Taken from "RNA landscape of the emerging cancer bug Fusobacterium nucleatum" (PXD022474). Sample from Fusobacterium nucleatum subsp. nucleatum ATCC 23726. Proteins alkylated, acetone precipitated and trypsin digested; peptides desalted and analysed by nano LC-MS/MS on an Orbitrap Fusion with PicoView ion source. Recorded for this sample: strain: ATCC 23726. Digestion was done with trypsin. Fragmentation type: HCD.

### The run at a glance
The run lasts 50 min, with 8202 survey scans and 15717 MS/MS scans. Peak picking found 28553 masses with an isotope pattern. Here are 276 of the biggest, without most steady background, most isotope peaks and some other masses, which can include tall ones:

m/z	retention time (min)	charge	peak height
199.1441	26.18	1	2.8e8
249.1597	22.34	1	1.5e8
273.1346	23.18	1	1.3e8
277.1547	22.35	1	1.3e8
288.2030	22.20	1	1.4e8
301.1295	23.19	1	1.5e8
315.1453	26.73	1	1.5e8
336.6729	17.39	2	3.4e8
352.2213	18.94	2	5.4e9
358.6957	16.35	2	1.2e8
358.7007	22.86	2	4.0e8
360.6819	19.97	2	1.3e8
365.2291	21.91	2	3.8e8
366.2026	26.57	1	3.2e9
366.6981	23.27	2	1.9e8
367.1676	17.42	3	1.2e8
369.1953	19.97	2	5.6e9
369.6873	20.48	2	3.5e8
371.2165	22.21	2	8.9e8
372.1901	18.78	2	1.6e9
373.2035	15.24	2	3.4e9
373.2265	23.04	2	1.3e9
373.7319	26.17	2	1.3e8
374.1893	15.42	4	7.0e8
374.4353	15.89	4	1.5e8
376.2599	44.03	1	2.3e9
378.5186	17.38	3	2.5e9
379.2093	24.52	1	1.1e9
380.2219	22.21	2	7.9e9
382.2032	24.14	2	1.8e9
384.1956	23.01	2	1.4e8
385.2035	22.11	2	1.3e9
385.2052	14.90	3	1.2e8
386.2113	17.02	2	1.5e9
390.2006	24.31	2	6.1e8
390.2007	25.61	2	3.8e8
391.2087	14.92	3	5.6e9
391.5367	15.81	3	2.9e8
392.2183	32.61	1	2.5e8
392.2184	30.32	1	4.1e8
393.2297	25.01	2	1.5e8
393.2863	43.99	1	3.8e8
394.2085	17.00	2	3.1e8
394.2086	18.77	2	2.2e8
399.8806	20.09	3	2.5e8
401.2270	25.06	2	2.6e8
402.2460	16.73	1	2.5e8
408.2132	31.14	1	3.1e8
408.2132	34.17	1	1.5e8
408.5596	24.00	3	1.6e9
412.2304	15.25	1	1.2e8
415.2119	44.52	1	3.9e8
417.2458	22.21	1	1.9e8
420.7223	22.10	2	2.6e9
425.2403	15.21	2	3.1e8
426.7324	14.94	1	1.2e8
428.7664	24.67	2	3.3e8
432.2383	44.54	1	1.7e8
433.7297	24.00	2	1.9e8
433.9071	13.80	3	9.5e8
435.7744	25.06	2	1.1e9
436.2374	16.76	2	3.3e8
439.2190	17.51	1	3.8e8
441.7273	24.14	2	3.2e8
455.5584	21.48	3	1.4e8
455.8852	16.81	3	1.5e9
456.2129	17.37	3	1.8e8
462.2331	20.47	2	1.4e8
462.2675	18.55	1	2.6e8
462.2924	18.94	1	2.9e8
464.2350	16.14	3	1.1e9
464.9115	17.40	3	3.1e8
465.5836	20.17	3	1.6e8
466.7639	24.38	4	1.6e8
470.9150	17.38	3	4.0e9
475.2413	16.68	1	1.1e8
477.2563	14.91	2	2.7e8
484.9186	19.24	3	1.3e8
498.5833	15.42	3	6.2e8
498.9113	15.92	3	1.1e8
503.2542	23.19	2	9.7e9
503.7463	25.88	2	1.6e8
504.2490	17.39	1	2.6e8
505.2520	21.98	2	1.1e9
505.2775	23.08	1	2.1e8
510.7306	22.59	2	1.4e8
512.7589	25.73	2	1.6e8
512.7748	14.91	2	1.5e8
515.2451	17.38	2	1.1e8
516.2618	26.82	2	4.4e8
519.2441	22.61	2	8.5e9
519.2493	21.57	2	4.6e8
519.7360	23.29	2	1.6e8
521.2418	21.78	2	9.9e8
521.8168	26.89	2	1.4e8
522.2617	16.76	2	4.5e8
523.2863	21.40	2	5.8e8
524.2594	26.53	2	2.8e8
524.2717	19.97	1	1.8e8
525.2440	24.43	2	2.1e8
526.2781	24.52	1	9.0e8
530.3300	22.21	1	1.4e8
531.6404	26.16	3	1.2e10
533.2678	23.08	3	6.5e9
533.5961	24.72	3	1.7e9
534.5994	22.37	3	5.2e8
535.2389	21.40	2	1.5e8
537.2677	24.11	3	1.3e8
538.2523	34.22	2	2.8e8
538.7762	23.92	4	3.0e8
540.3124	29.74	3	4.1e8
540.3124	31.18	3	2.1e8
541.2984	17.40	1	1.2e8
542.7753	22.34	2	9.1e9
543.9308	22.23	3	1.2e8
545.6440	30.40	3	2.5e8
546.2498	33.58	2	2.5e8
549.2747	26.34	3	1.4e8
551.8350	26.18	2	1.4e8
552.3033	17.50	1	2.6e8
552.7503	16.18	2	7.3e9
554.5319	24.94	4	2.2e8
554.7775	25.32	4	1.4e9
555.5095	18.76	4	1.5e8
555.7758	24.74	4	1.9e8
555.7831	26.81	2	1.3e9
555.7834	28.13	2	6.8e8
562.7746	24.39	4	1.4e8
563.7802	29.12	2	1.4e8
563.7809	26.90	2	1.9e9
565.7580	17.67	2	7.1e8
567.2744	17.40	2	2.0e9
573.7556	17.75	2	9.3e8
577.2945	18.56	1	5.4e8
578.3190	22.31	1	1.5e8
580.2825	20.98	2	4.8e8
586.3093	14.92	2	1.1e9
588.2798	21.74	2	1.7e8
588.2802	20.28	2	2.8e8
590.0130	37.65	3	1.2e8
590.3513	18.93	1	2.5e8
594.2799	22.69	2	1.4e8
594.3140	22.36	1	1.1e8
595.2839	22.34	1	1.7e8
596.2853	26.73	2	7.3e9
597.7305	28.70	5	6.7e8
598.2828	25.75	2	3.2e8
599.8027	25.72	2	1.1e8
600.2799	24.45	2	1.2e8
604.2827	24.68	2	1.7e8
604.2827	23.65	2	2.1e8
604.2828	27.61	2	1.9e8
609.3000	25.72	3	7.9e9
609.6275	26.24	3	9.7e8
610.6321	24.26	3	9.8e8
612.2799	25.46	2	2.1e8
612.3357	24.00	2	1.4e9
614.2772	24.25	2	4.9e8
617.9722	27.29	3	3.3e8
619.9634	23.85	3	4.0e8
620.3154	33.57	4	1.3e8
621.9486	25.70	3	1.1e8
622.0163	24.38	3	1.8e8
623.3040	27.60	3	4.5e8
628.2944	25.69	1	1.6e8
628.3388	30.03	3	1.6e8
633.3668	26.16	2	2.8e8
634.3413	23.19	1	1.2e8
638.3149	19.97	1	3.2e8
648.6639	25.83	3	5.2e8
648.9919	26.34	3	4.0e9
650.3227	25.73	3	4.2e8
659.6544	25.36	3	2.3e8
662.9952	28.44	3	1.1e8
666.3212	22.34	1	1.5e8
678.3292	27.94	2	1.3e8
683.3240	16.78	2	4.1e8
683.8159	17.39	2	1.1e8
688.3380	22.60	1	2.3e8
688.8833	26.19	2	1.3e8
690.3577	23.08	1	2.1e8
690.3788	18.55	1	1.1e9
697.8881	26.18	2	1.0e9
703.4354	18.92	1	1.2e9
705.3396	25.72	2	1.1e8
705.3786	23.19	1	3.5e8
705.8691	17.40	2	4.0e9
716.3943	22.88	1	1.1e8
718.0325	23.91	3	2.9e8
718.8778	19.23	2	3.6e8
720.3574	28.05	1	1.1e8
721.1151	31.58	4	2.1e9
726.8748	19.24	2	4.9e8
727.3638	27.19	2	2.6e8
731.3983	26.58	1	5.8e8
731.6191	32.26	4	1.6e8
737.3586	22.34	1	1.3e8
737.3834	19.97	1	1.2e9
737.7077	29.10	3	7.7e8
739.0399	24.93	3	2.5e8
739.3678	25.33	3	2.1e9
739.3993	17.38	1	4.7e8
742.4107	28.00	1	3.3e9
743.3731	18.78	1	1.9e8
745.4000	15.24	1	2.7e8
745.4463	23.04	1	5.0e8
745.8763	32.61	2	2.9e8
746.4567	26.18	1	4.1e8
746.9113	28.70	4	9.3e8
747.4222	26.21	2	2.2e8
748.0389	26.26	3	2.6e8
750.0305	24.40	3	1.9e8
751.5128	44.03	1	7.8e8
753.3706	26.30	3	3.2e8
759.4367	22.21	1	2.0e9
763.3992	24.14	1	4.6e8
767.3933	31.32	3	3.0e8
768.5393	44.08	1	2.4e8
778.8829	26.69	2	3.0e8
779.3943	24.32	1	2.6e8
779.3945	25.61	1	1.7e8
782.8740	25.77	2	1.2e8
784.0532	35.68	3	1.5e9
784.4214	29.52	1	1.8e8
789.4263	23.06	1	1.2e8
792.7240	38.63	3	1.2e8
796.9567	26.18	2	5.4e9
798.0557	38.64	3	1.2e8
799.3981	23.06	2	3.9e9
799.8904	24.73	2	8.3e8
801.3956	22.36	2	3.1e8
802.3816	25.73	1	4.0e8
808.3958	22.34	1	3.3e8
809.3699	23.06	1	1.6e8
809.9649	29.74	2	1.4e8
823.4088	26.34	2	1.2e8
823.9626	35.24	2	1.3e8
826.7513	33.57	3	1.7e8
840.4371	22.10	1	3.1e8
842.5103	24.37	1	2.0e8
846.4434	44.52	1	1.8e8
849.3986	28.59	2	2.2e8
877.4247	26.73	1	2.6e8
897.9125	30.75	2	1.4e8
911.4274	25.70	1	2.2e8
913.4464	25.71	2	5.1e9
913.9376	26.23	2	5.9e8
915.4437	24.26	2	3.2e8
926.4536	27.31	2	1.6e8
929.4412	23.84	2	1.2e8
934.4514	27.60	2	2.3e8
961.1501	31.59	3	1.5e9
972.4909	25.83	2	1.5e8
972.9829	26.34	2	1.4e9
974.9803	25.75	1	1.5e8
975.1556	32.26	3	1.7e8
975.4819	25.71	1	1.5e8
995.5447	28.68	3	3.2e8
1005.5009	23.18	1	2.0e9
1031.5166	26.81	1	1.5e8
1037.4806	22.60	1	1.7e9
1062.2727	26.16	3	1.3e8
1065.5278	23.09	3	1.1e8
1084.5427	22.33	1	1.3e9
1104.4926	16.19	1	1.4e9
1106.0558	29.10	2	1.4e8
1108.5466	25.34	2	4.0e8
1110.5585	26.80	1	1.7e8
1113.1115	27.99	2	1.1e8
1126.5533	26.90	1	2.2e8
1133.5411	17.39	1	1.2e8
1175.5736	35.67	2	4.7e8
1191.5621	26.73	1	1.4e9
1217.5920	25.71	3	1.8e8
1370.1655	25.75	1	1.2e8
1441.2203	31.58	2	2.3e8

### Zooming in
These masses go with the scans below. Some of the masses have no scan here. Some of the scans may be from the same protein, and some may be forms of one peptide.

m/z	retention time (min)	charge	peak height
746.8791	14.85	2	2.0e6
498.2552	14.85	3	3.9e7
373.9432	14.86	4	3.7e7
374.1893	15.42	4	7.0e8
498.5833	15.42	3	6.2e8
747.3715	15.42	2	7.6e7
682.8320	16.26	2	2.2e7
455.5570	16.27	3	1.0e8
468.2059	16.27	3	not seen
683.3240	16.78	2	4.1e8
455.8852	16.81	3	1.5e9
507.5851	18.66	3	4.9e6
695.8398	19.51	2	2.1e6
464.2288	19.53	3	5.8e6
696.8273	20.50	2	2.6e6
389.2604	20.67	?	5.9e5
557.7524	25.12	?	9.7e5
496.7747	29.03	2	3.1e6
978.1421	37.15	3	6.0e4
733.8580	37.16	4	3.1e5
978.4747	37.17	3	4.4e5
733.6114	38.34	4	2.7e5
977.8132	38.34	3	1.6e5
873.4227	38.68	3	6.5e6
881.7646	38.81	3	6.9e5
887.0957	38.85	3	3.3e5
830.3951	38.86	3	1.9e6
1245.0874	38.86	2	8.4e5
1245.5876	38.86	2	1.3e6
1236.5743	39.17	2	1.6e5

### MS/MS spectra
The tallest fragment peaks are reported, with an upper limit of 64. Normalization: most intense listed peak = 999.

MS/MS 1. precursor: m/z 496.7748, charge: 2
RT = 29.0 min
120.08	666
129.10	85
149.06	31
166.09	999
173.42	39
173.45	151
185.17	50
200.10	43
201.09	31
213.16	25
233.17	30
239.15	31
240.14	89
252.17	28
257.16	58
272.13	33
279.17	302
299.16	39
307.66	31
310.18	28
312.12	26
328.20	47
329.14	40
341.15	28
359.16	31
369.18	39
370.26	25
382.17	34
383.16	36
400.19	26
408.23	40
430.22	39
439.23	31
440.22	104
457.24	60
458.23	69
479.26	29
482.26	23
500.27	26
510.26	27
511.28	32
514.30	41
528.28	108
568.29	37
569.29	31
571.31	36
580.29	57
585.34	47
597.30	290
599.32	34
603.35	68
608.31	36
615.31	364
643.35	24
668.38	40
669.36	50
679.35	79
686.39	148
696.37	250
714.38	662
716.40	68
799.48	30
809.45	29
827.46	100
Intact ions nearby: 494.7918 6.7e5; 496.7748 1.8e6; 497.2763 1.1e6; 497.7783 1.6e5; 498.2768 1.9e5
Interpretation: KQAEASVLF
Assignment confidence: near certain
Annotated peaks:
immonium F: 120.08
y1: 166.09
int(VL-CO): 185.17
int(QA): 200.10
int(AE): 201.09
int(VL): 213.16
b2-H2O: 239.15
b2-NH3: 240.14
b2: 257.16
int(AEA): 272.13
y2: 279.17
b6-H2O 2+: 299.16
b3-H2O: 310.18
b3: 328.20
int(AEAS): 359.16
b4-H2O: 439.23
b4-NH3: 440.22
b4: 457.24
b5-H2O: 510.26
b5: 528.28
b6-H2O: 597.30
b6: 615.31
a7: 686.39
b7-H2O: 696.37
b7: 714.38
a8: 799.48
b8-H2O: 809.45
b8: 827.46

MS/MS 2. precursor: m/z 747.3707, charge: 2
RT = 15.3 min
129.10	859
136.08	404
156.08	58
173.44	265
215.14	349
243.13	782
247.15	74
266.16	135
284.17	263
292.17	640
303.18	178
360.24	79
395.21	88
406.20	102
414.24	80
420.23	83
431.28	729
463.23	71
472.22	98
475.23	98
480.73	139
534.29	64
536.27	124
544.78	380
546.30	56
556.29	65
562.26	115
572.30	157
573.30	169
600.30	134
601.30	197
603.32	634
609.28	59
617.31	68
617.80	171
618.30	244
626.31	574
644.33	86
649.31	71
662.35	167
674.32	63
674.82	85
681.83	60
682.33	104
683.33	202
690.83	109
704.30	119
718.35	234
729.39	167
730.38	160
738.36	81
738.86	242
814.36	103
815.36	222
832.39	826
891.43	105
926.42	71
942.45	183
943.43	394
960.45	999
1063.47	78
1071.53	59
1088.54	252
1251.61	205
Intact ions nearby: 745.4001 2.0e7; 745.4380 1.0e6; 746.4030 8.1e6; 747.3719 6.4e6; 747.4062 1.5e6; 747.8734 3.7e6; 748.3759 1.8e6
Interpretation: LEYKQNN(+0.98)GDAGRK
Assignment confidence: near certain
Annotated peaks:
y1-H2O: 129.10
immonium Y: 136.08
a2: 215.14
b2: 243.13
int(YK): 292.17
y3: 360.24
b3: 406.20
y4-NH3: 414.24
int(YKQ): 420.23
y4: 431.28
y9-NH3 2+: 472.22
y9 2+: 480.73
b4: 534.29
y10-NH3 2+: 536.27
y10 2+: 544.78
y5: 546.30
y6: 603.32
y11-H2O 2+: 617.31
y11-NH3 2+: 617.80
y11-NH3 2+ isotope: 618.30
y11 2+: 626.31
b5: 662.35
b12 2+: 674.32
b12 2+ isotope: 674.82
y12-H2O 2+: 681.83
y12 2+: 690.83
y7: 718.35
prec-H2O 2+: 738.36
prec-NH3 2+: 738.86
y8-NH3: 815.36
y8: 832.39
b7: 891.43
y9-H2O: 942.45
y9-NH3: 943.43
y9: 960.45
b9: 1063.47
y10-NH3: 1071.53
y10: 1088.54
y11: 1251.61

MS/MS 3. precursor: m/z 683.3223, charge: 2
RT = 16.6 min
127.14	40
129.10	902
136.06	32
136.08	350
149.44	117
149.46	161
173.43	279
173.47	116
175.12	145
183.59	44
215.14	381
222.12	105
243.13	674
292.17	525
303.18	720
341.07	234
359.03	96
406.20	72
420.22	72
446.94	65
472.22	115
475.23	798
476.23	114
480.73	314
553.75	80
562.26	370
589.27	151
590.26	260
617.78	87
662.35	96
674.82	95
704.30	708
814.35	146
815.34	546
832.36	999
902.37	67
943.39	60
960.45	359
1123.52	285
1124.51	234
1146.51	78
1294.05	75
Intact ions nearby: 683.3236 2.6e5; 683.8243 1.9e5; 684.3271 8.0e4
Against scan 2, this peptide measures about 128.10 Da lighter. Shared peaks include that scan's b2, b3 and b5. Moved by the same mass: scan 2's y4 to 303.18 (y3 here), y6 to 475.23 (y5 here), y8 to 704.30 (y7 here), y9 to 832.36 (y8 here), y10 to 960.45 (y9 here).
Interpretation: LEYKQNN(+0.98)GDAGR
Assignment confidence: very likely
Also possible: LEYKQN(+0.98)NGDAGR (long shot)
The site of the modification is ambiguous.
Annotated peaks under the best match:
immonium Y: 136.08
y1: 175.12
a2: 215.14
b2: 243.13
int(YK): 292.17
y3: 303.18
b3: 406.20
int(YKQ): 420.22
y9-NH3 2+: 472.22
y5: 475.23
y9 2+: 480.73
y10-NH3 2+: 553.75
y10 2+: 562.26
y11-H2O 2+: 617.78
b5: 662.35
prec-NH3 2+: 674.82
y7: 704.30
y8-H2O: 814.35
y8-NH3: 815.34
y8: 832.36
y9: 960.45
y10: 1123.52

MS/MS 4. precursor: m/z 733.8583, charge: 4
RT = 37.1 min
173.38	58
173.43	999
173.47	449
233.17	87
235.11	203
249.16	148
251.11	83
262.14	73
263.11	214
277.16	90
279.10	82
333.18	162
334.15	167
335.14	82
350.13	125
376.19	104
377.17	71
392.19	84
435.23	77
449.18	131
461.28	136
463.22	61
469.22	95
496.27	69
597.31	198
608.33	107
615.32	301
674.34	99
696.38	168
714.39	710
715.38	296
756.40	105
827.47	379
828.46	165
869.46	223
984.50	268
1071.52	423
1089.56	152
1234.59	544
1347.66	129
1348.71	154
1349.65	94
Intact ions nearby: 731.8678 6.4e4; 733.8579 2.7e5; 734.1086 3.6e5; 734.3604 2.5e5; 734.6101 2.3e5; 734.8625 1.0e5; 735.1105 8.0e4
Relative to scan 1, this peptide measures about 1939.87 Da heavier. The peaks in common include scan 1's b6, b7 and b8.
Interpretation: KQAEASVLFDFADYIYSN(+0.98)NFFKADK
Assignment confidence: very likely
Annotated peaks:
int(FD-CO): 235.11
int(YI-CO): 249.16
int(YS): 251.11
y2: 262.14
int(FD): 263.11
int(YI): 277.16
y3: 333.18
int(DFA): 334.15
int(LFD): 376.19
int(DYI): 392.19
y7 2+: 435.23
y4: 461.28
int(ADYI): 463.22
b6-H2O: 597.31
y5: 608.33
b6: 615.32
y11 2+: 674.34
b7-H2O: 696.38
b7: 714.39
b8: 827.47
y7: 869.46
y8: 984.50
y9: 1071.52
b10: 1089.56
y10: 1234.59
y11: 1347.66

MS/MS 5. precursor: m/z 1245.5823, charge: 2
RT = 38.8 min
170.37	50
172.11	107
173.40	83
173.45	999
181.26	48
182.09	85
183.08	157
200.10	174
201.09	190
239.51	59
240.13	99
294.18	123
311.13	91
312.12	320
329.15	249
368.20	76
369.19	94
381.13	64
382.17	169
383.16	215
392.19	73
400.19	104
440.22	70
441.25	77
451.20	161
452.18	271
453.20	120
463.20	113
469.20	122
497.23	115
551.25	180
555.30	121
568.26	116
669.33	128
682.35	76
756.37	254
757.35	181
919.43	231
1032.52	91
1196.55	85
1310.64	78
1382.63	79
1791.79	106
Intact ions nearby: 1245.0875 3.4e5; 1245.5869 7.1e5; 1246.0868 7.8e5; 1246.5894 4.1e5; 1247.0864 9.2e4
Interpretation: no confident match

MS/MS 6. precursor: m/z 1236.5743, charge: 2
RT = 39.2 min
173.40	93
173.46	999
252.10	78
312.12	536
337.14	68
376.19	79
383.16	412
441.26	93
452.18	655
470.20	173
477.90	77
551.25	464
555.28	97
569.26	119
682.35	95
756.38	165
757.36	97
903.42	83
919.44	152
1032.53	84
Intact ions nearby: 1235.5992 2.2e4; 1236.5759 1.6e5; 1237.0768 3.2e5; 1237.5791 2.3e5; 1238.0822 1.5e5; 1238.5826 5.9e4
Interpretation: (-17.03)-QAEASVLFDFADYIYSNNFFK
Assignment confidence: very likely
Annotated peaks:
b3: 312.12
int(LFD): 376.19
b4: 383.16
y3: 441.26
b5-H2O: 452.18
b5: 470.20
b6-H2O: 551.25
y4: 555.28
b6: 569.26
b7: 682.35
y6: 756.38
y7: 919.44
y8: 1032.53

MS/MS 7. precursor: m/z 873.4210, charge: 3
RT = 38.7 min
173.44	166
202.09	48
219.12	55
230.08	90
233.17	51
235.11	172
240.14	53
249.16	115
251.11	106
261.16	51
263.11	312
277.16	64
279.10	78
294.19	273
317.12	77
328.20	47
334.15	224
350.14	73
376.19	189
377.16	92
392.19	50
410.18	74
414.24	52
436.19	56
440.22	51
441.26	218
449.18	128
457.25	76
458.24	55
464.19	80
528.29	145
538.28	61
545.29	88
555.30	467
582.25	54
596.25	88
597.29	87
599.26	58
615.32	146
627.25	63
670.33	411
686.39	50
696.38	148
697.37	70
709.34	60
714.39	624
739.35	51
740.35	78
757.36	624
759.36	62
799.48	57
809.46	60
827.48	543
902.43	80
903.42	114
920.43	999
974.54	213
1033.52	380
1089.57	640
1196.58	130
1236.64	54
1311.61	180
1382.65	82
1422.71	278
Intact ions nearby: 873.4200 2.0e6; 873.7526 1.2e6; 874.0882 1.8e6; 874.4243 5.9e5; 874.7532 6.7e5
Relative to scan 4, this peptide measures about 314.16 Da lighter. Recurring here: scan 4's b6, b7, b8 and b10. Moved by the same mass: scan 4's y7 to 555.30 (y4 here), y8 to 670.33 (y5 here), y9 to 757.36 (y6 here), y10 to 920.43 (y7 here), y11 to 1033.52 (y8 here).
Interpretation: KQAEASVLFDFADYIYSN(+0.98)NFFK
Assignment confidence: very likely
Annotated peaks:
int(N(+0.98)N-CO): 202.09
int(FA): 219.12
int(N(+0.98)N): 230.08
int(LF-CO): 233.17
int(FD-CO): 235.11
b2-NH3: 240.14
int(YS): 251.11
int(LF): 261.16
int(FD): 263.11
y2-NH3: 277.16
int(DY): 279.10
y2: 294.19
int(SN(+0.98)N): 317.12
b3: 328.20
int(DFA): 334.15
int(ADY): 350.14
int(LFD): 376.19
int(DYI): 392.19
int(FDF): 410.18
b8 2+: 414.24
b4-NH3: 440.22
y3: 441.26
int(DFAD): 449.18
b4: 457.25
b5: 528.29
y4-NH3: 538.28
b10 2+: 545.29
y4: 555.30
b6: 615.32
y5: 670.33
a7: 686.39
b7-H2O: 696.38
b7: 714.39
y6-H2O: 739.35
y6: 757.36
a8: 799.48
b8-H2O: 809.46
b8: 827.48
y7-H2O: 902.43
y7: 920.43
b9: 974.54
y8: 1033.52
b10: 1089.57
y9: 1196.58
b11: 1236.64
y10: 1311.61
y11: 1382.65
b13: 1422.71

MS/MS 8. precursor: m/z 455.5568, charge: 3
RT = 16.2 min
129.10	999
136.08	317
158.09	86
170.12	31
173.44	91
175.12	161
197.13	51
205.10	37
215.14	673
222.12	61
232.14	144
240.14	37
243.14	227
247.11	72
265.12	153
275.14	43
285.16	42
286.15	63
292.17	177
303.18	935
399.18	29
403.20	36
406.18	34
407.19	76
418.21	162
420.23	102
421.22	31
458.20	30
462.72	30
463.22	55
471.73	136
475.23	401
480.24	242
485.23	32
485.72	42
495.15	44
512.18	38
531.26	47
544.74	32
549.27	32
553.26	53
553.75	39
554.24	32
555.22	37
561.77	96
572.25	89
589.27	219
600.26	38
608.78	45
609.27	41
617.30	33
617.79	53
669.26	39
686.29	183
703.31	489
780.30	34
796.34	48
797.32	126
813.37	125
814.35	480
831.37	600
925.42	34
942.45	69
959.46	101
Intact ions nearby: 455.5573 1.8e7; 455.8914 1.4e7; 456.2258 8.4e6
Relative to scan 3, the neutral mass is about 0.98 Da lighter. Shared peaks include scan 3's b2, y1, y3 and y5. Moved by the same mass, divided by the ion's charge: that scan's y7 to 703.31, y8 to 831.37, y9 to 959.46, y9 2+ to 480.24, y10 2+ to 561.77.
Interpretation: LEYKQNNGDAGR
Assignment confidence: near certain
Annotated peaks:
immonium Y: 136.08
y1-NH3: 158.09
y1: 175.12
a2: 215.14
y2: 232.14
b2: 243.14
y3-NH3: 286.15
int(YK): 292.17
y3: 303.18
y8-H2O 2+: 407.19
y4: 418.21
int(YKQ): 420.23
y5-NH3: 458.20
y9-NH3 2+: 471.73
y5: 475.23
y9 2+: 480.24
int(EYKQ): 549.27
y10-NH3 2+: 553.26
y10 2+: 561.77
y6-NH3: 572.25
y6: 589.27
y7-NH3: 686.29
y7: 703.31
y8-H2O: 813.37
y8-NH3: 814.35
y8: 831.37
y9-NH3: 942.45
y9: 959.46

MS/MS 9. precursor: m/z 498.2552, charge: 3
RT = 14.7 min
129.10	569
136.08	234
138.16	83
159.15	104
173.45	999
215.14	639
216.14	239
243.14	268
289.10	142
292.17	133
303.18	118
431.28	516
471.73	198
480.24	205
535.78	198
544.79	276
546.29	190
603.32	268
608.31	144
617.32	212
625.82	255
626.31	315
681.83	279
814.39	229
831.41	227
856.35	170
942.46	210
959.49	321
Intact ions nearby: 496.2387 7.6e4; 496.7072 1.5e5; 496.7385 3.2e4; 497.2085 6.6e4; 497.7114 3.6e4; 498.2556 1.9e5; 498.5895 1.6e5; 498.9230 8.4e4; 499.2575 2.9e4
Compared with scan 2, the neutral mass is about 0.98 Da lighter. The peaks in common include that scan's b2, y4 and y6. Shifted by that mass, divided by the ion's charge: scan 2's y8 to 831.41, y9 to 959.49, y9 2+ to 480.24, y11 2+ to 625.82.
Interpretation: LEYKQNNGDAGRK
Assignment confidence: very likely
Annotated peaks:
y1-H2O: 129.10
immonium Y: 136.08
a2: 215.14
y4 2+: 216.14
b2: 243.14
y4: 431.28
y9-NH3 2+: 471.73
y9 2+: 480.24
y10-NH3 2+: 535.78
y6: 603.32
y11-NH3 2+: 617.32
y11 2+: 625.82
y12-NH3 2+: 681.83
y8-NH3: 814.39
y8: 831.41
y9-NH3: 942.46
y9: 959.49

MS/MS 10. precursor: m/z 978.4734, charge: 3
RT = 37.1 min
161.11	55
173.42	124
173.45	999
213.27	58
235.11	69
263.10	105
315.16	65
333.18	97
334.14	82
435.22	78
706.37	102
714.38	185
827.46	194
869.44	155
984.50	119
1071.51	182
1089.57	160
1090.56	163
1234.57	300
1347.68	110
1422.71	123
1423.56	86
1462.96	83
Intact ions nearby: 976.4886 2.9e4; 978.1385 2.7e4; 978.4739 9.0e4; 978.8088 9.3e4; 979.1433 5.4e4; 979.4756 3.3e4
Interpretation: KQAEASVLFDFADYIYSN(+0.98)NFFKADK as its M+1 isotope
Assignment confidence: likely
Also possible: KQAEASVLFDFADYIYSNN(+0.98)FFKADK as its M+1 isotope (long shot)
Annotated peaks under the best match:
int(FD-CO): 235.11
int(FD): 263.10
y3-H2O: 315.16
y3: 333.18
y7 2+: 435.22
b7: 714.38
b8: 827.46
y7: 869.44
y9: 1071.51
b10: 1089.57
y10: 1234.57
y11: 1347.68
b13: 1422.71

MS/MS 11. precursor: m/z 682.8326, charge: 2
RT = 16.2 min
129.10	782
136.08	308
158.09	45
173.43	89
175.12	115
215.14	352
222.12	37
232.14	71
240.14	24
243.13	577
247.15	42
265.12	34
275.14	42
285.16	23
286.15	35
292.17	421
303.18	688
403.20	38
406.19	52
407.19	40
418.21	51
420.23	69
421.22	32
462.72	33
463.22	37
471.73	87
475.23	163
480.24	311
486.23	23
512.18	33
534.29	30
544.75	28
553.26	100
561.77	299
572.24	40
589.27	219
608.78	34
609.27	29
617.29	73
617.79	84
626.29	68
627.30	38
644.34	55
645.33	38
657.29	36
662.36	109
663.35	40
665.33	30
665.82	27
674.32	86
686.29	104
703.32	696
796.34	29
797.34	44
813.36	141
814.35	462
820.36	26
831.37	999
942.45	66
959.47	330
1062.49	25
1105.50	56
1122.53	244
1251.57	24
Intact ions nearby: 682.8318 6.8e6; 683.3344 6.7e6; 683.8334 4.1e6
The same neutral mass as scan 8, at another charge and at about the same time. The peaks in common include scan 8's y4, y5, y6, y7, y8, y9, y9 2+ and y10 2+.
Interpretation: LEYKQNNGDAGR
Assignment confidence: near certain
Annotated peaks:
immonium Y: 136.08
y1-NH3: 158.09
y1: 175.12
a2: 215.14
y2: 232.14
b2: 243.13
y3-NH3: 286.15
int(YK): 292.17
y3: 303.18
b3: 406.19
y4: 418.21
int(YKQ): 420.23
y9-NH3 2+: 471.73
y5: 475.23
y9 2+: 480.24
b4: 534.29
y10-NH3 2+: 553.26
y10 2+: 561.77
y6-NH3: 572.24
y6: 589.27
y11-H2O 2+: 617.29
y11-H2O 2+ isotope: 617.79
y11 2+: 626.29
b5-H2O: 644.34
b5-NH3: 645.33
b5: 662.36
prec-NH3 2+: 674.32
y7-NH3: 686.29
y7: 703.32
y8-H2O: 813.36
y8-NH3: 814.35
y8: 831.37
y9-NH3: 942.45
y9: 959.47
b9: 1062.49
y10-NH3: 1105.50
y10: 1122.53
y11: 1251.57

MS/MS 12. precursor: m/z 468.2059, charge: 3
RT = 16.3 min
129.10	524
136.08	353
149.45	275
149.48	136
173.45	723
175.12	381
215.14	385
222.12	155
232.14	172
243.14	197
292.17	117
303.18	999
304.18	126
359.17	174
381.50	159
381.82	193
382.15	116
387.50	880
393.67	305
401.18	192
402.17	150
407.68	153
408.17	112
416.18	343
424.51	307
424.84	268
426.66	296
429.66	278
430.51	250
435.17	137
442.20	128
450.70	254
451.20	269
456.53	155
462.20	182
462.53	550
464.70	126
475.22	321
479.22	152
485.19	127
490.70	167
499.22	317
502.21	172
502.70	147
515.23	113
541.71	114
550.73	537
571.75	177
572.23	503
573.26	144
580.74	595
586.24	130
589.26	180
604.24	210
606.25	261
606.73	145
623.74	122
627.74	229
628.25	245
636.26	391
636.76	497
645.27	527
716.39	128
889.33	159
Interpretation: unknown

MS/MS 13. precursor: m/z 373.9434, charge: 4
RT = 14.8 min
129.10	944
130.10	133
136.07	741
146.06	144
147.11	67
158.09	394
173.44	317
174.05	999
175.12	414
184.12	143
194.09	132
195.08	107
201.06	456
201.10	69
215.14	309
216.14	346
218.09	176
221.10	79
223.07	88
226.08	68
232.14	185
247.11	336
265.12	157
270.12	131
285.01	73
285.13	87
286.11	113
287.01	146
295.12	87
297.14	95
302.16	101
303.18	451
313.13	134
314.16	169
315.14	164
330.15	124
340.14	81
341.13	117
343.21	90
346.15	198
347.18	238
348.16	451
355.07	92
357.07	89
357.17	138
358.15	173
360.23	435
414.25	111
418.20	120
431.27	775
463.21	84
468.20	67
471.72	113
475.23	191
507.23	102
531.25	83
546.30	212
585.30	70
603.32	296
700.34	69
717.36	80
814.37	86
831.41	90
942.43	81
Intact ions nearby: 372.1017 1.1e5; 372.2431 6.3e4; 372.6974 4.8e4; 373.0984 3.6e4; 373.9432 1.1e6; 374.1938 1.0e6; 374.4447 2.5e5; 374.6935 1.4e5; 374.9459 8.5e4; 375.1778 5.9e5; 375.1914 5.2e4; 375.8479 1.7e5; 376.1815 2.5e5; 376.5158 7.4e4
Same neutral mass as scan 9, at another charge and at about the same time. Recurring here: that scan's y4, y4 2+, y6 and y8.
Interpretation: LEYKQNNGDAGRK
Assignment confidence: near certain
Annotated peaks:
y1-H2O: 129.10
immonium Y: 136.07
y1: 147.11
a2: 215.14
y4 2+: 216.14
int(NNG): 286.11
y6 2+: 302.16
y3-NH3: 343.21
y3: 360.23
y4-NH3: 414.25
y4: 431.27
y9-NH3 2+: 471.72
y5: 546.30
y6: 603.32
y7: 717.36
y8-NH3: 814.37
y8: 831.41
y9-NH3: 942.43

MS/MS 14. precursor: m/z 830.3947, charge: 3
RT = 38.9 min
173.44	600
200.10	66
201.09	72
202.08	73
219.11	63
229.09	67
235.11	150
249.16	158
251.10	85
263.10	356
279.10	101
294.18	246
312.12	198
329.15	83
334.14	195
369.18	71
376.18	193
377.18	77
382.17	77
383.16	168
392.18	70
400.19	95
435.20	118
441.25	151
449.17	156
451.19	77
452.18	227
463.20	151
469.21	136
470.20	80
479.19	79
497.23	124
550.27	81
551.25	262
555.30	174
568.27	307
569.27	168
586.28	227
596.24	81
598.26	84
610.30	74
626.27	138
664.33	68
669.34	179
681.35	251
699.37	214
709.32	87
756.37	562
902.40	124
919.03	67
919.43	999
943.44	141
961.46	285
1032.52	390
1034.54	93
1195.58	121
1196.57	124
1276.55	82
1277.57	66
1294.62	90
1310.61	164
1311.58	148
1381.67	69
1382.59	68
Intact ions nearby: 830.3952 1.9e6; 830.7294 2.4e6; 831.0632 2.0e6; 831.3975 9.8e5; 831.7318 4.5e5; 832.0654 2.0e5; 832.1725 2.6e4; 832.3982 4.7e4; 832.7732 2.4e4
Relative to scan 6, this peptide measures about 17.03 Da heavier. The peaks in common include scan 6's y3, y4, y6, y7 and y8. Moved by the same mass: that scan's b3 to 329.15, b6 to 586.28, b7 to 699.37.
Interpretation: QAEASVLFDFADYIYSNNFFK
Assignment confidence: near certain
Annotated peaks:
b2: 200.10
int(AE): 201.09
int(SN): 202.08
int(FA): 219.11
int(NN): 229.09
int(FD-CO): 235.11
int(YS): 251.10
int(FD): 263.10
int(DY): 279.10
y2: 294.18
b3-NH3: 312.12
b3: 329.15
int(DFA): 334.14
b4-H2O: 382.17
b4-NH3: 383.16
int(DYI): 392.18
y3: 441.25
int(DFAD): 449.17
b5-H2O: 469.21
int(YSNN): 479.19
y4: 555.30
b6-H2O: 568.27
b6: 586.28
y5: 669.34
b7-H2O: 681.35
b7: 699.37
y6: 756.37
y7-NH3: 902.40
y7: 919.43
b9: 961.46
y8: 1032.52
y9: 1195.58
b12-NH3: 1277.57
y10: 1310.61

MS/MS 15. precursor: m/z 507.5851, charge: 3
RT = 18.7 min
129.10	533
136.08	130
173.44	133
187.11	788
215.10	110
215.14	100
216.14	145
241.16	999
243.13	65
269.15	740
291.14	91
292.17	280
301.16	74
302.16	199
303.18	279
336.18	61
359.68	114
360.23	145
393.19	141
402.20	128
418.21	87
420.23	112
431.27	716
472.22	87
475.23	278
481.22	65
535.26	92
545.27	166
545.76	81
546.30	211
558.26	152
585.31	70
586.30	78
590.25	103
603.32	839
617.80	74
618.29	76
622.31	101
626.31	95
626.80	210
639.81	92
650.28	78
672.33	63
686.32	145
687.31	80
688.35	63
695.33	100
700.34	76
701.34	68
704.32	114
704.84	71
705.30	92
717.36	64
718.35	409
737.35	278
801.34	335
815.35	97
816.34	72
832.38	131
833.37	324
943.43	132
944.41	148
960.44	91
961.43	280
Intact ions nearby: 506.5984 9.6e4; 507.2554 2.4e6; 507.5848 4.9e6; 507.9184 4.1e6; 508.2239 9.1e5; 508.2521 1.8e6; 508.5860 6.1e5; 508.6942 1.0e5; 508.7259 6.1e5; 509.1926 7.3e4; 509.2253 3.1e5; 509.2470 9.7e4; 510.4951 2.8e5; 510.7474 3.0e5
Relative to scan 13, this peptide measures about 27.99 Da heavier. Shared peaks include scan 13's y3, y4, y4 2+, y5, y6, y6 2+ and y7.
Interpretation: LEYK(+27.99)QNNGDAGRK
Assignment confidence: likely
Also possible: (+27.99)-LEYKQNNGDAGRK (long shot)
The site of the modification is ambiguous.
Annotated peaks under the best match:
y1-H2O: 129.10
immonium Y: 136.08
a2: 215.14
y4 2+: 216.14
b2: 243.13
y6 2+: 302.16
y3: 360.23
y4: 431.27
y5: 546.30
y6-H2O: 585.31
y6-NH3: 586.30
y6: 603.32
y11 2+: 639.81
y12-H2O 2+: 695.33
y7-NH3: 700.34
y7: 717.36

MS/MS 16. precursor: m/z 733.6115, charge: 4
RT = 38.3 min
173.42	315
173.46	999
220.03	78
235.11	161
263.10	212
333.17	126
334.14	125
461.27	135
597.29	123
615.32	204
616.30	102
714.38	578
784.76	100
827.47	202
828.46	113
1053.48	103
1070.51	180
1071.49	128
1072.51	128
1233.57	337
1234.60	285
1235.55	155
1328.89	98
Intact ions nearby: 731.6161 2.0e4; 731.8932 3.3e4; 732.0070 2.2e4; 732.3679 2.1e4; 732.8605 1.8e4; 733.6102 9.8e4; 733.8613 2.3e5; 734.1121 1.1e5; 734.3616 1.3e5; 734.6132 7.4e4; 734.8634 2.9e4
Compared with scan 4, the neutral mass is about 0.99 Da lighter. The peaks in common include scan 4's b6, b7, b8 and y3. Moved by the same mass: that scan's y9 to 1070.51.
Interpretation: KQAEASVLFDFADYIYSNNFFKADK
Assignment confidence: very likely
Annotated peaks:
y3: 333.17
y4: 461.27
b6-H2O: 597.29
b6: 615.32
b7: 714.38
b8: 827.47
y9-NH3: 1053.48
y9: 1070.51
b10-NH3: 1072.51
y10: 1233.57

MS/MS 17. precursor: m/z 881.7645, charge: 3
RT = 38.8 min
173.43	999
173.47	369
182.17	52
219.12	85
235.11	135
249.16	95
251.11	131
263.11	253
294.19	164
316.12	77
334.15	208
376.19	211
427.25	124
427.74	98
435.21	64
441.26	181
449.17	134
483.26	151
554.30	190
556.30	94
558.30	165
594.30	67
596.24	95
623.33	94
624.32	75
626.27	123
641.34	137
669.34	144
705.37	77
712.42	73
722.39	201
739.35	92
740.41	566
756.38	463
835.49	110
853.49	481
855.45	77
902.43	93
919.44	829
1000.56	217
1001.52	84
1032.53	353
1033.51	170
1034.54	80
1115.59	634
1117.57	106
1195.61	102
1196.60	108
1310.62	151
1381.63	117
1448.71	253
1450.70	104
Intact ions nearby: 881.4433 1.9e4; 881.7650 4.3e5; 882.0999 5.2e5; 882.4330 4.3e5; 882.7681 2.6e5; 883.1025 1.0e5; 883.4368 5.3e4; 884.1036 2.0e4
Against scan 14, the neutral mass is about 154.11 Da heavier. Recurring here: scan 14's y2, y3, y5, y6, y7, y8 and y10. Shifted by that mass: scan 14's b3 to 483.26 (b4 here), b6 to 740.41 (b7 here), b7 to 853.49 (b8 here), b9 to 1115.59 (b10 here).
Interpretation: (+26.02)-KQAEASVLFDFADYIYSNNFFK
Assignment confidence: likely
Annotated peaks:
int(FA): 219.12
int(FD-CO): 235.11
int(YS): 251.11
int(FD): 263.11
y2: 294.19
int(DFA): 334.15
int(LFD): 376.19
b8 2+: 427.25
y3: 441.26
int(DFAD): 449.17
b4: 483.26
b5: 554.30
b10 2+: 558.30
b6: 641.34
y5: 669.34
b7-H2O: 722.39
y6-NH3: 739.35
b7: 740.41
y6: 756.38
b8-H2O: 835.49
b8: 853.49
y7-NH3: 902.43
y7: 919.44
b9: 1000.56
y8: 1032.53
b10: 1115.59
y9: 1195.61
y10: 1310.62
b13: 1448.71

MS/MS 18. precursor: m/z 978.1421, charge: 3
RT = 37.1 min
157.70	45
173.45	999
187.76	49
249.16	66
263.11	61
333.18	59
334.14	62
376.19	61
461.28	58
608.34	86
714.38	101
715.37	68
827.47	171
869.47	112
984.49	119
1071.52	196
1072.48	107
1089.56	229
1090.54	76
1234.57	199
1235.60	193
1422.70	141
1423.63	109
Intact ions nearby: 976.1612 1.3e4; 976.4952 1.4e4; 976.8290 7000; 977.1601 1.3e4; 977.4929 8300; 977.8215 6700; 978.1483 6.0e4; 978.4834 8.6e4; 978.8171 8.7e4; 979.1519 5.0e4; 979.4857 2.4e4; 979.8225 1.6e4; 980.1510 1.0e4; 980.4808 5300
Same neutral mass as scan 4, in a different charge state and at about the same time. Recurring here: scan 4's b10, y3, y4, y5, y7, y8, y9 and y10.
Interpretation: KQAEASVLFDFADYIYSN(+0.98)NFFKADK
Assignment confidence: likely
Also possible: KQAEASVLFDFADYIYSNN(+0.98)FFKADK (long shot)
The site of the modification is ambiguous.
Annotated peaks under the best match:
int(FD): 263.11
y3: 333.18
int(LFD): 376.19
y4: 461.28
y5: 608.34
b7: 714.38
b8: 827.47
y7: 869.47
y8: 984.49
y9: 1071.52
b10: 1089.56
y10: 1234.57
b13: 1422.70

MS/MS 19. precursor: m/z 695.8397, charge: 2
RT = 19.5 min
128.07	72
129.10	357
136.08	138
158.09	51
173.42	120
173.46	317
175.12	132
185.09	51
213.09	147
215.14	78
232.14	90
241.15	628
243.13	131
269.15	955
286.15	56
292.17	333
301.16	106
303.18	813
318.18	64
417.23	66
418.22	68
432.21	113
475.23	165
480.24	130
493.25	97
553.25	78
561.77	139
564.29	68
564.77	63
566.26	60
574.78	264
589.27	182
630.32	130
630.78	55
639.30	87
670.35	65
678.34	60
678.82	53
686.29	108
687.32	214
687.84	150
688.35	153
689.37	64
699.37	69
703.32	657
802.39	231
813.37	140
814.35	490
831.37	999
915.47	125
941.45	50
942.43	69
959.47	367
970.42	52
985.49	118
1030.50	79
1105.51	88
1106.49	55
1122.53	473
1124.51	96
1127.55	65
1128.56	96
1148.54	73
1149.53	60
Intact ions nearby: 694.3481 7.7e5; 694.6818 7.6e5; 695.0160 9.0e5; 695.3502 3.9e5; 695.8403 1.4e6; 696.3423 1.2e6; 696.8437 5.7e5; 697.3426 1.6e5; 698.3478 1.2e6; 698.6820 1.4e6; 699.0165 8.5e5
Compared with scan 11, the neutral mass is about 26.01 Da heavier. Shared peaks include scan 11's y5, y6, y7, y8, y9, y9 2+, y10 and y10 2+. Moved by the same mass: that scan's b2 to 269.15, b3 to 432.21.
Interpretation: (+26.02)-LEYKQNNGDAGR
Assignment confidence: very likely
Annotated peaks:
immonium Y: 136.08
y1-NH3: 158.09
y1: 175.12
y2: 232.14
a2: 241.15
b2: 269.15
y3-NH3: 286.15
int(YK): 292.17
y3: 303.18
b3: 432.21
y5: 475.23
y9 2+: 480.24
y10-NH3 2+: 553.25
y10 2+: 561.77
y6: 589.27
b5-H2O: 670.35
y7-NH3: 686.29
prec-NH3 2+: 687.32
y7: 703.32
y8-H2O: 813.37
y8-NH3: 814.35
y8: 831.37
y9-H2O: 941.45
y9: 959.47
y10-NH3: 1105.51
y10: 1122.53

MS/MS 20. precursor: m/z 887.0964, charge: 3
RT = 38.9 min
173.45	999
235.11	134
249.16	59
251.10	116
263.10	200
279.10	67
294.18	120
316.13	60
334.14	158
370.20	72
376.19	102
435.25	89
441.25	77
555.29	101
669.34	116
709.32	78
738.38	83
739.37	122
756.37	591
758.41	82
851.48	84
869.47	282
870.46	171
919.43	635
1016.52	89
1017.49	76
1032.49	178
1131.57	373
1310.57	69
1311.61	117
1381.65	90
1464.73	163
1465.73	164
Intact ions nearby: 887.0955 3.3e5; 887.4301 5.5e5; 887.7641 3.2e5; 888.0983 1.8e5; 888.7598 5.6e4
Against scan 7, this peptide measures about 41.03 Da heavier. Recurring here: that scan's y2, y3 and y4.
Interpretation: (+42.01)-KQAEASVLFDFADYIYSNNFFK
Assignment confidence: likely
Annotated peaks:
int(FD-CO): 235.11
int(YS): 251.10
int(FD): 263.10
int(DY): 279.10
y2: 294.18
int(SNN): 316.13
int(DFA): 334.14
b3: 370.20
int(LFD): 376.19
b8 2+: 435.25
y3: 441.25
y4: 555.29
y5: 669.34
b7-H2O: 738.38
b7-NH3: 739.37
b7: 756.37
b8-H2O: 851.48
b8: 869.47
y7: 919.43
b9: 1016.52
b10: 1131.57
y11: 1381.65

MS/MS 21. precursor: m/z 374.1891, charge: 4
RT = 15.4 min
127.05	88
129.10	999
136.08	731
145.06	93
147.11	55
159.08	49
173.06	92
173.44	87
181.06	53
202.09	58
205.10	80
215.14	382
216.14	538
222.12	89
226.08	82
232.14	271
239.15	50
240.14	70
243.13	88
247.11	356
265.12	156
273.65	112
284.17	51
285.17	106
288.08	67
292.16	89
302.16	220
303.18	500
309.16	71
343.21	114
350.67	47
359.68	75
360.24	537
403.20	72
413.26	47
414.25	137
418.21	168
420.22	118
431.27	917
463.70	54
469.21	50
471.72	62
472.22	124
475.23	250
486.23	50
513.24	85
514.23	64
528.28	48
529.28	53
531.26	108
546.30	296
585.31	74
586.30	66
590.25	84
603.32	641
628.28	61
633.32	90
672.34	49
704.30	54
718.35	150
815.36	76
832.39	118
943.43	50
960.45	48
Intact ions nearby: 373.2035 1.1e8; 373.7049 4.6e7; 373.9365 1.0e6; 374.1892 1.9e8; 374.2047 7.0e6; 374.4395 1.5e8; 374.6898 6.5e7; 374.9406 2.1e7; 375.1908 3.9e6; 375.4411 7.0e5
The same neutral mass as scan 2, in a different charge state and at about the same time. Recurring here: that scan's b2, y3, y4, y5, y6, y7, y8 and y9.
Interpretation: LEYKQNN(+0.98)GDAGRK
Assignment confidence: near certain
Annotated peaks:
y1-H2O: 129.10
immonium Y: 136.08
int(N(+0.98)G-CO): 145.06
y1: 147.11
int(N(+0.98)G): 173.06
a2: 215.14
y4 2+: 216.14
b2: 243.13
y5 2+: 273.65
int(AGR): 285.17
int(N(+0.98)GD): 288.08
y6 2+: 302.16
y3-NH3: 343.21
y7-H2O 2+: 350.67
y7 2+: 359.68
y3: 360.24
y4-H2O: 413.26
y4-NH3: 414.25
int(YKQ): 420.22
y4: 431.27
y9-H2O 2+: 471.72
y9-NH3 2+: 472.22
y5-NH3: 529.28
y5: 546.30
y6-H2O: 585.31
y6-NH3: 586.30
y6: 603.32
y7: 718.35
y8: 832.39
y9-NH3: 943.43
y9: 960.45

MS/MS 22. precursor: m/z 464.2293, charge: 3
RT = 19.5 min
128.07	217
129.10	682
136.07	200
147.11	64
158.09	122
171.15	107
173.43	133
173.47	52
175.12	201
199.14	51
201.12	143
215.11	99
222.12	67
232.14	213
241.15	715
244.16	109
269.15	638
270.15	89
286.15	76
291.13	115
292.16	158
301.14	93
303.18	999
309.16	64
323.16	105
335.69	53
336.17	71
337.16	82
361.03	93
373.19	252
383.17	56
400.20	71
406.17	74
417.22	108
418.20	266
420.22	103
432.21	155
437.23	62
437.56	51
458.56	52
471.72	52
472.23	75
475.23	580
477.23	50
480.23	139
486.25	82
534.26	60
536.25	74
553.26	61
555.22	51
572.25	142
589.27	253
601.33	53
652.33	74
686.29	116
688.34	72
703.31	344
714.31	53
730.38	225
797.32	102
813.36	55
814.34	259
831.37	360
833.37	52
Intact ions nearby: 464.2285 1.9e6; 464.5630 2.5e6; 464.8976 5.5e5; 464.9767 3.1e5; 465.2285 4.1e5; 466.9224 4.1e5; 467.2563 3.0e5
The same neutral mass as scan 19, at another charge and at about the same time. The peaks in common include scan 19's y1, y2, y3, y5, y6, y7, y8 and y9 2+.
Interpretation: (+26.02)-LEYKQNNGDAGR
Assignment confidence: very likely
Annotated peaks:
immonium Y: 136.07
y1-NH3: 158.09
y1: 175.12
y2-NH3: 215.11
y2: 232.14
a2: 241.15
b2: 269.15
y3-NH3: 286.15
y3: 303.18
b5-NH3 2+: 336.17
y4-H2O: 400.20
y4: 418.20
b3: 432.21
y9-NH3 2+: 471.72
y5: 475.23
y9 2+: 480.23
int(YKQN): 534.26
y10-NH3 2+: 553.26
y6-NH3: 572.25
y6: 589.27
y7-NH3: 686.29
y7: 703.31
y8-H2O: 813.36
y8-NH3: 814.34
y8: 831.37

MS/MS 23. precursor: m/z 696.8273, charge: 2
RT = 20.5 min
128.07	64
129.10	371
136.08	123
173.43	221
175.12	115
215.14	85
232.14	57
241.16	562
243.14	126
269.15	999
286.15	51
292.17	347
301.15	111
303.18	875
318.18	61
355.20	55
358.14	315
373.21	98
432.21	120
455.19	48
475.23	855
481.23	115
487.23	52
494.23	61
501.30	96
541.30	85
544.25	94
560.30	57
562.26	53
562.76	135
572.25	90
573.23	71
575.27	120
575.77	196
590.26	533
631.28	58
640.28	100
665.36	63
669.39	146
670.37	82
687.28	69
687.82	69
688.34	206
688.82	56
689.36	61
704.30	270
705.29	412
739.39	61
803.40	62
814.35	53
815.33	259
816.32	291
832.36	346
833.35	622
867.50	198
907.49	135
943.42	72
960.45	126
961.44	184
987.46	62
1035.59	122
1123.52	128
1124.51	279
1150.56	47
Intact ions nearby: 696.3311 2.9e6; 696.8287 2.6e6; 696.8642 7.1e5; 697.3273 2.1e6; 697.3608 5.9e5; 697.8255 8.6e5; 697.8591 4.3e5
Compared with scan 11, the neutral mass is about 27.99 Da heavier. Shared peaks include scan 11's b2, y1, y2, y3 and y5. Shifted by that mass, divided by the ion's charge: scan 11's y9 to 987.46, y9 2+ to 494.23, y10 2+ to 575.77, y11 2+ to 640.28.
Interpretation: LEYK(+27.99)QNNGDAGR
Assignment confidence: very likely
Annotated peaks:
immonium Y: 136.08
y1: 175.12
a2: 215.14
y2: 232.14
b2: 243.14
y3-NH3: 286.15
y3: 303.18
y5: 475.23
y9 2+: 494.23
int(YK(+27.99)QN): 562.26
y6-NH3: 572.25
y10 2+: 575.77
y11-H2O 2+: 631.28
y11 2+: 640.28
prec-H2O 2+: 687.82
y8-NH3: 814.35
y9: 987.46

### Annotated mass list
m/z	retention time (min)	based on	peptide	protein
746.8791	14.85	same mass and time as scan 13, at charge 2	LEYKQNNGDAGRK	Major outer membrane protein (D5RCR8)
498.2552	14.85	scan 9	LEYKQNNGDAGRK	Major outer membrane protein (D5RCR8)
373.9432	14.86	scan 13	LEYKQNNGDAGRK	Major outer membrane protein (D5RCR8)
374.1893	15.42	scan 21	LEYKQNN(+0.98)GDAGRK	Major outer membrane protein (D5RCR8)
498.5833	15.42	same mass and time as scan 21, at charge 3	LEYKQNN(+0.98)GDAGRK	Major outer membrane protein (D5RCR8)
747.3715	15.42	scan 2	LEYKQNN(+0.98)GDAGRK	Major outer membrane protein (D5RCR8)
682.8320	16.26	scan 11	LEYKQNNGDAGR	Major outer membrane protein (D5RCR8)
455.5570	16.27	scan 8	LEYKQNNGDAGR	Major outer membrane protein (D5RCR8)
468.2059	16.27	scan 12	unknown	-
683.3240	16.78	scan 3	LEYKQNN(+0.98)GDAGR (site uncertain)	Major outer membrane protein (D5RCR8)
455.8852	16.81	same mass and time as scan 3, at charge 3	LEYKQNN(+0.98)GDAGR (site uncertain)	Major outer membrane protein (D5RCR8)
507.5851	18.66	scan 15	LEYK(+27.99)QNNGDAGRK (uncertain)	Major outer membrane protein (D5RCR8), if the peptide is right
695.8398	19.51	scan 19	(+26.02)-LEYKQNNGDAGR	Major outer membrane protein (D5RCR8)
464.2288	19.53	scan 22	(+26.02)-LEYKQNNGDAGR	Major outer membrane protein (D5RCR8)
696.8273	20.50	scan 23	LEYK(+27.99)QNNGDAGR	Major outer membrane protein (D5RCR8)
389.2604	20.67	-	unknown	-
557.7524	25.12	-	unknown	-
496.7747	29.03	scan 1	KQAEASVLF	Major outer membrane protein (D5RCR8)
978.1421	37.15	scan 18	KQAEASVLFDFADYIYSN(+0.98)NFFKADK (site uncertain)	Major outer membrane protein (D5RCR8)
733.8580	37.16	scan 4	KQAEASVLFDFADYIYSN(+0.98)NFFKADK	Major outer membrane protein (D5RCR8)
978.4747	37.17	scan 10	KQAEASVLFDFADYIYSN(+0.98)NFFKADK as its M+1 isotope (uncertain)	Major outer membrane protein (D5RCR8)
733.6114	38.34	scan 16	KQAEASVLFDFADYIYSNNFFKADK	Major outer membrane protein (D5RCR8)
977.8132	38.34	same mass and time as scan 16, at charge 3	KQAEASVLFDFADYIYSNNFFKADK	Major outer membrane protein (D5RCR8)
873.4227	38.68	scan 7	KQAEASVLFDFADYIYSN(+0.98)NFFK	Major outer membrane protein (D5RCR8)
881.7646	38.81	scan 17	(+26.02)-KQAEASVLFDFADYIYSNNFFK (uncertain)	Major outer membrane protein (D5RCR8), if the peptide is right
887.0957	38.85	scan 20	(+42.01)-KQAEASVLFDFADYIYSNNFFK (uncertain)	Major outer membrane protein (D5RCR8), if the peptide is right
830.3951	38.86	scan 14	QAEASVLFDFADYIYSNNFFK	Major outer membrane protein (D5RCR8)
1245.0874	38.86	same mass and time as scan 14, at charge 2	QAEASVLFDFADYIYSNNFFK	Major outer membrane protein (D5RCR8)
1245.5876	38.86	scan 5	unknown	-
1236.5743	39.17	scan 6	(-17.03)-QAEASVLFDFADYIYSNNFFK	Major outer membrane protein (D5RCR8)

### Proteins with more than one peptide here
- Scans 1, 2, 3, 4, 6, 7, 8, 9, 10, 11, 13, 14, 16, 18, 19, 21, 22 and 23: 6 peptides of Major outer membrane protein (HMPREF0397_1003, D5RCR8). These scans cover residues 153-189 of its 368 residues. Scans 15, 17 and 20 may belong here too.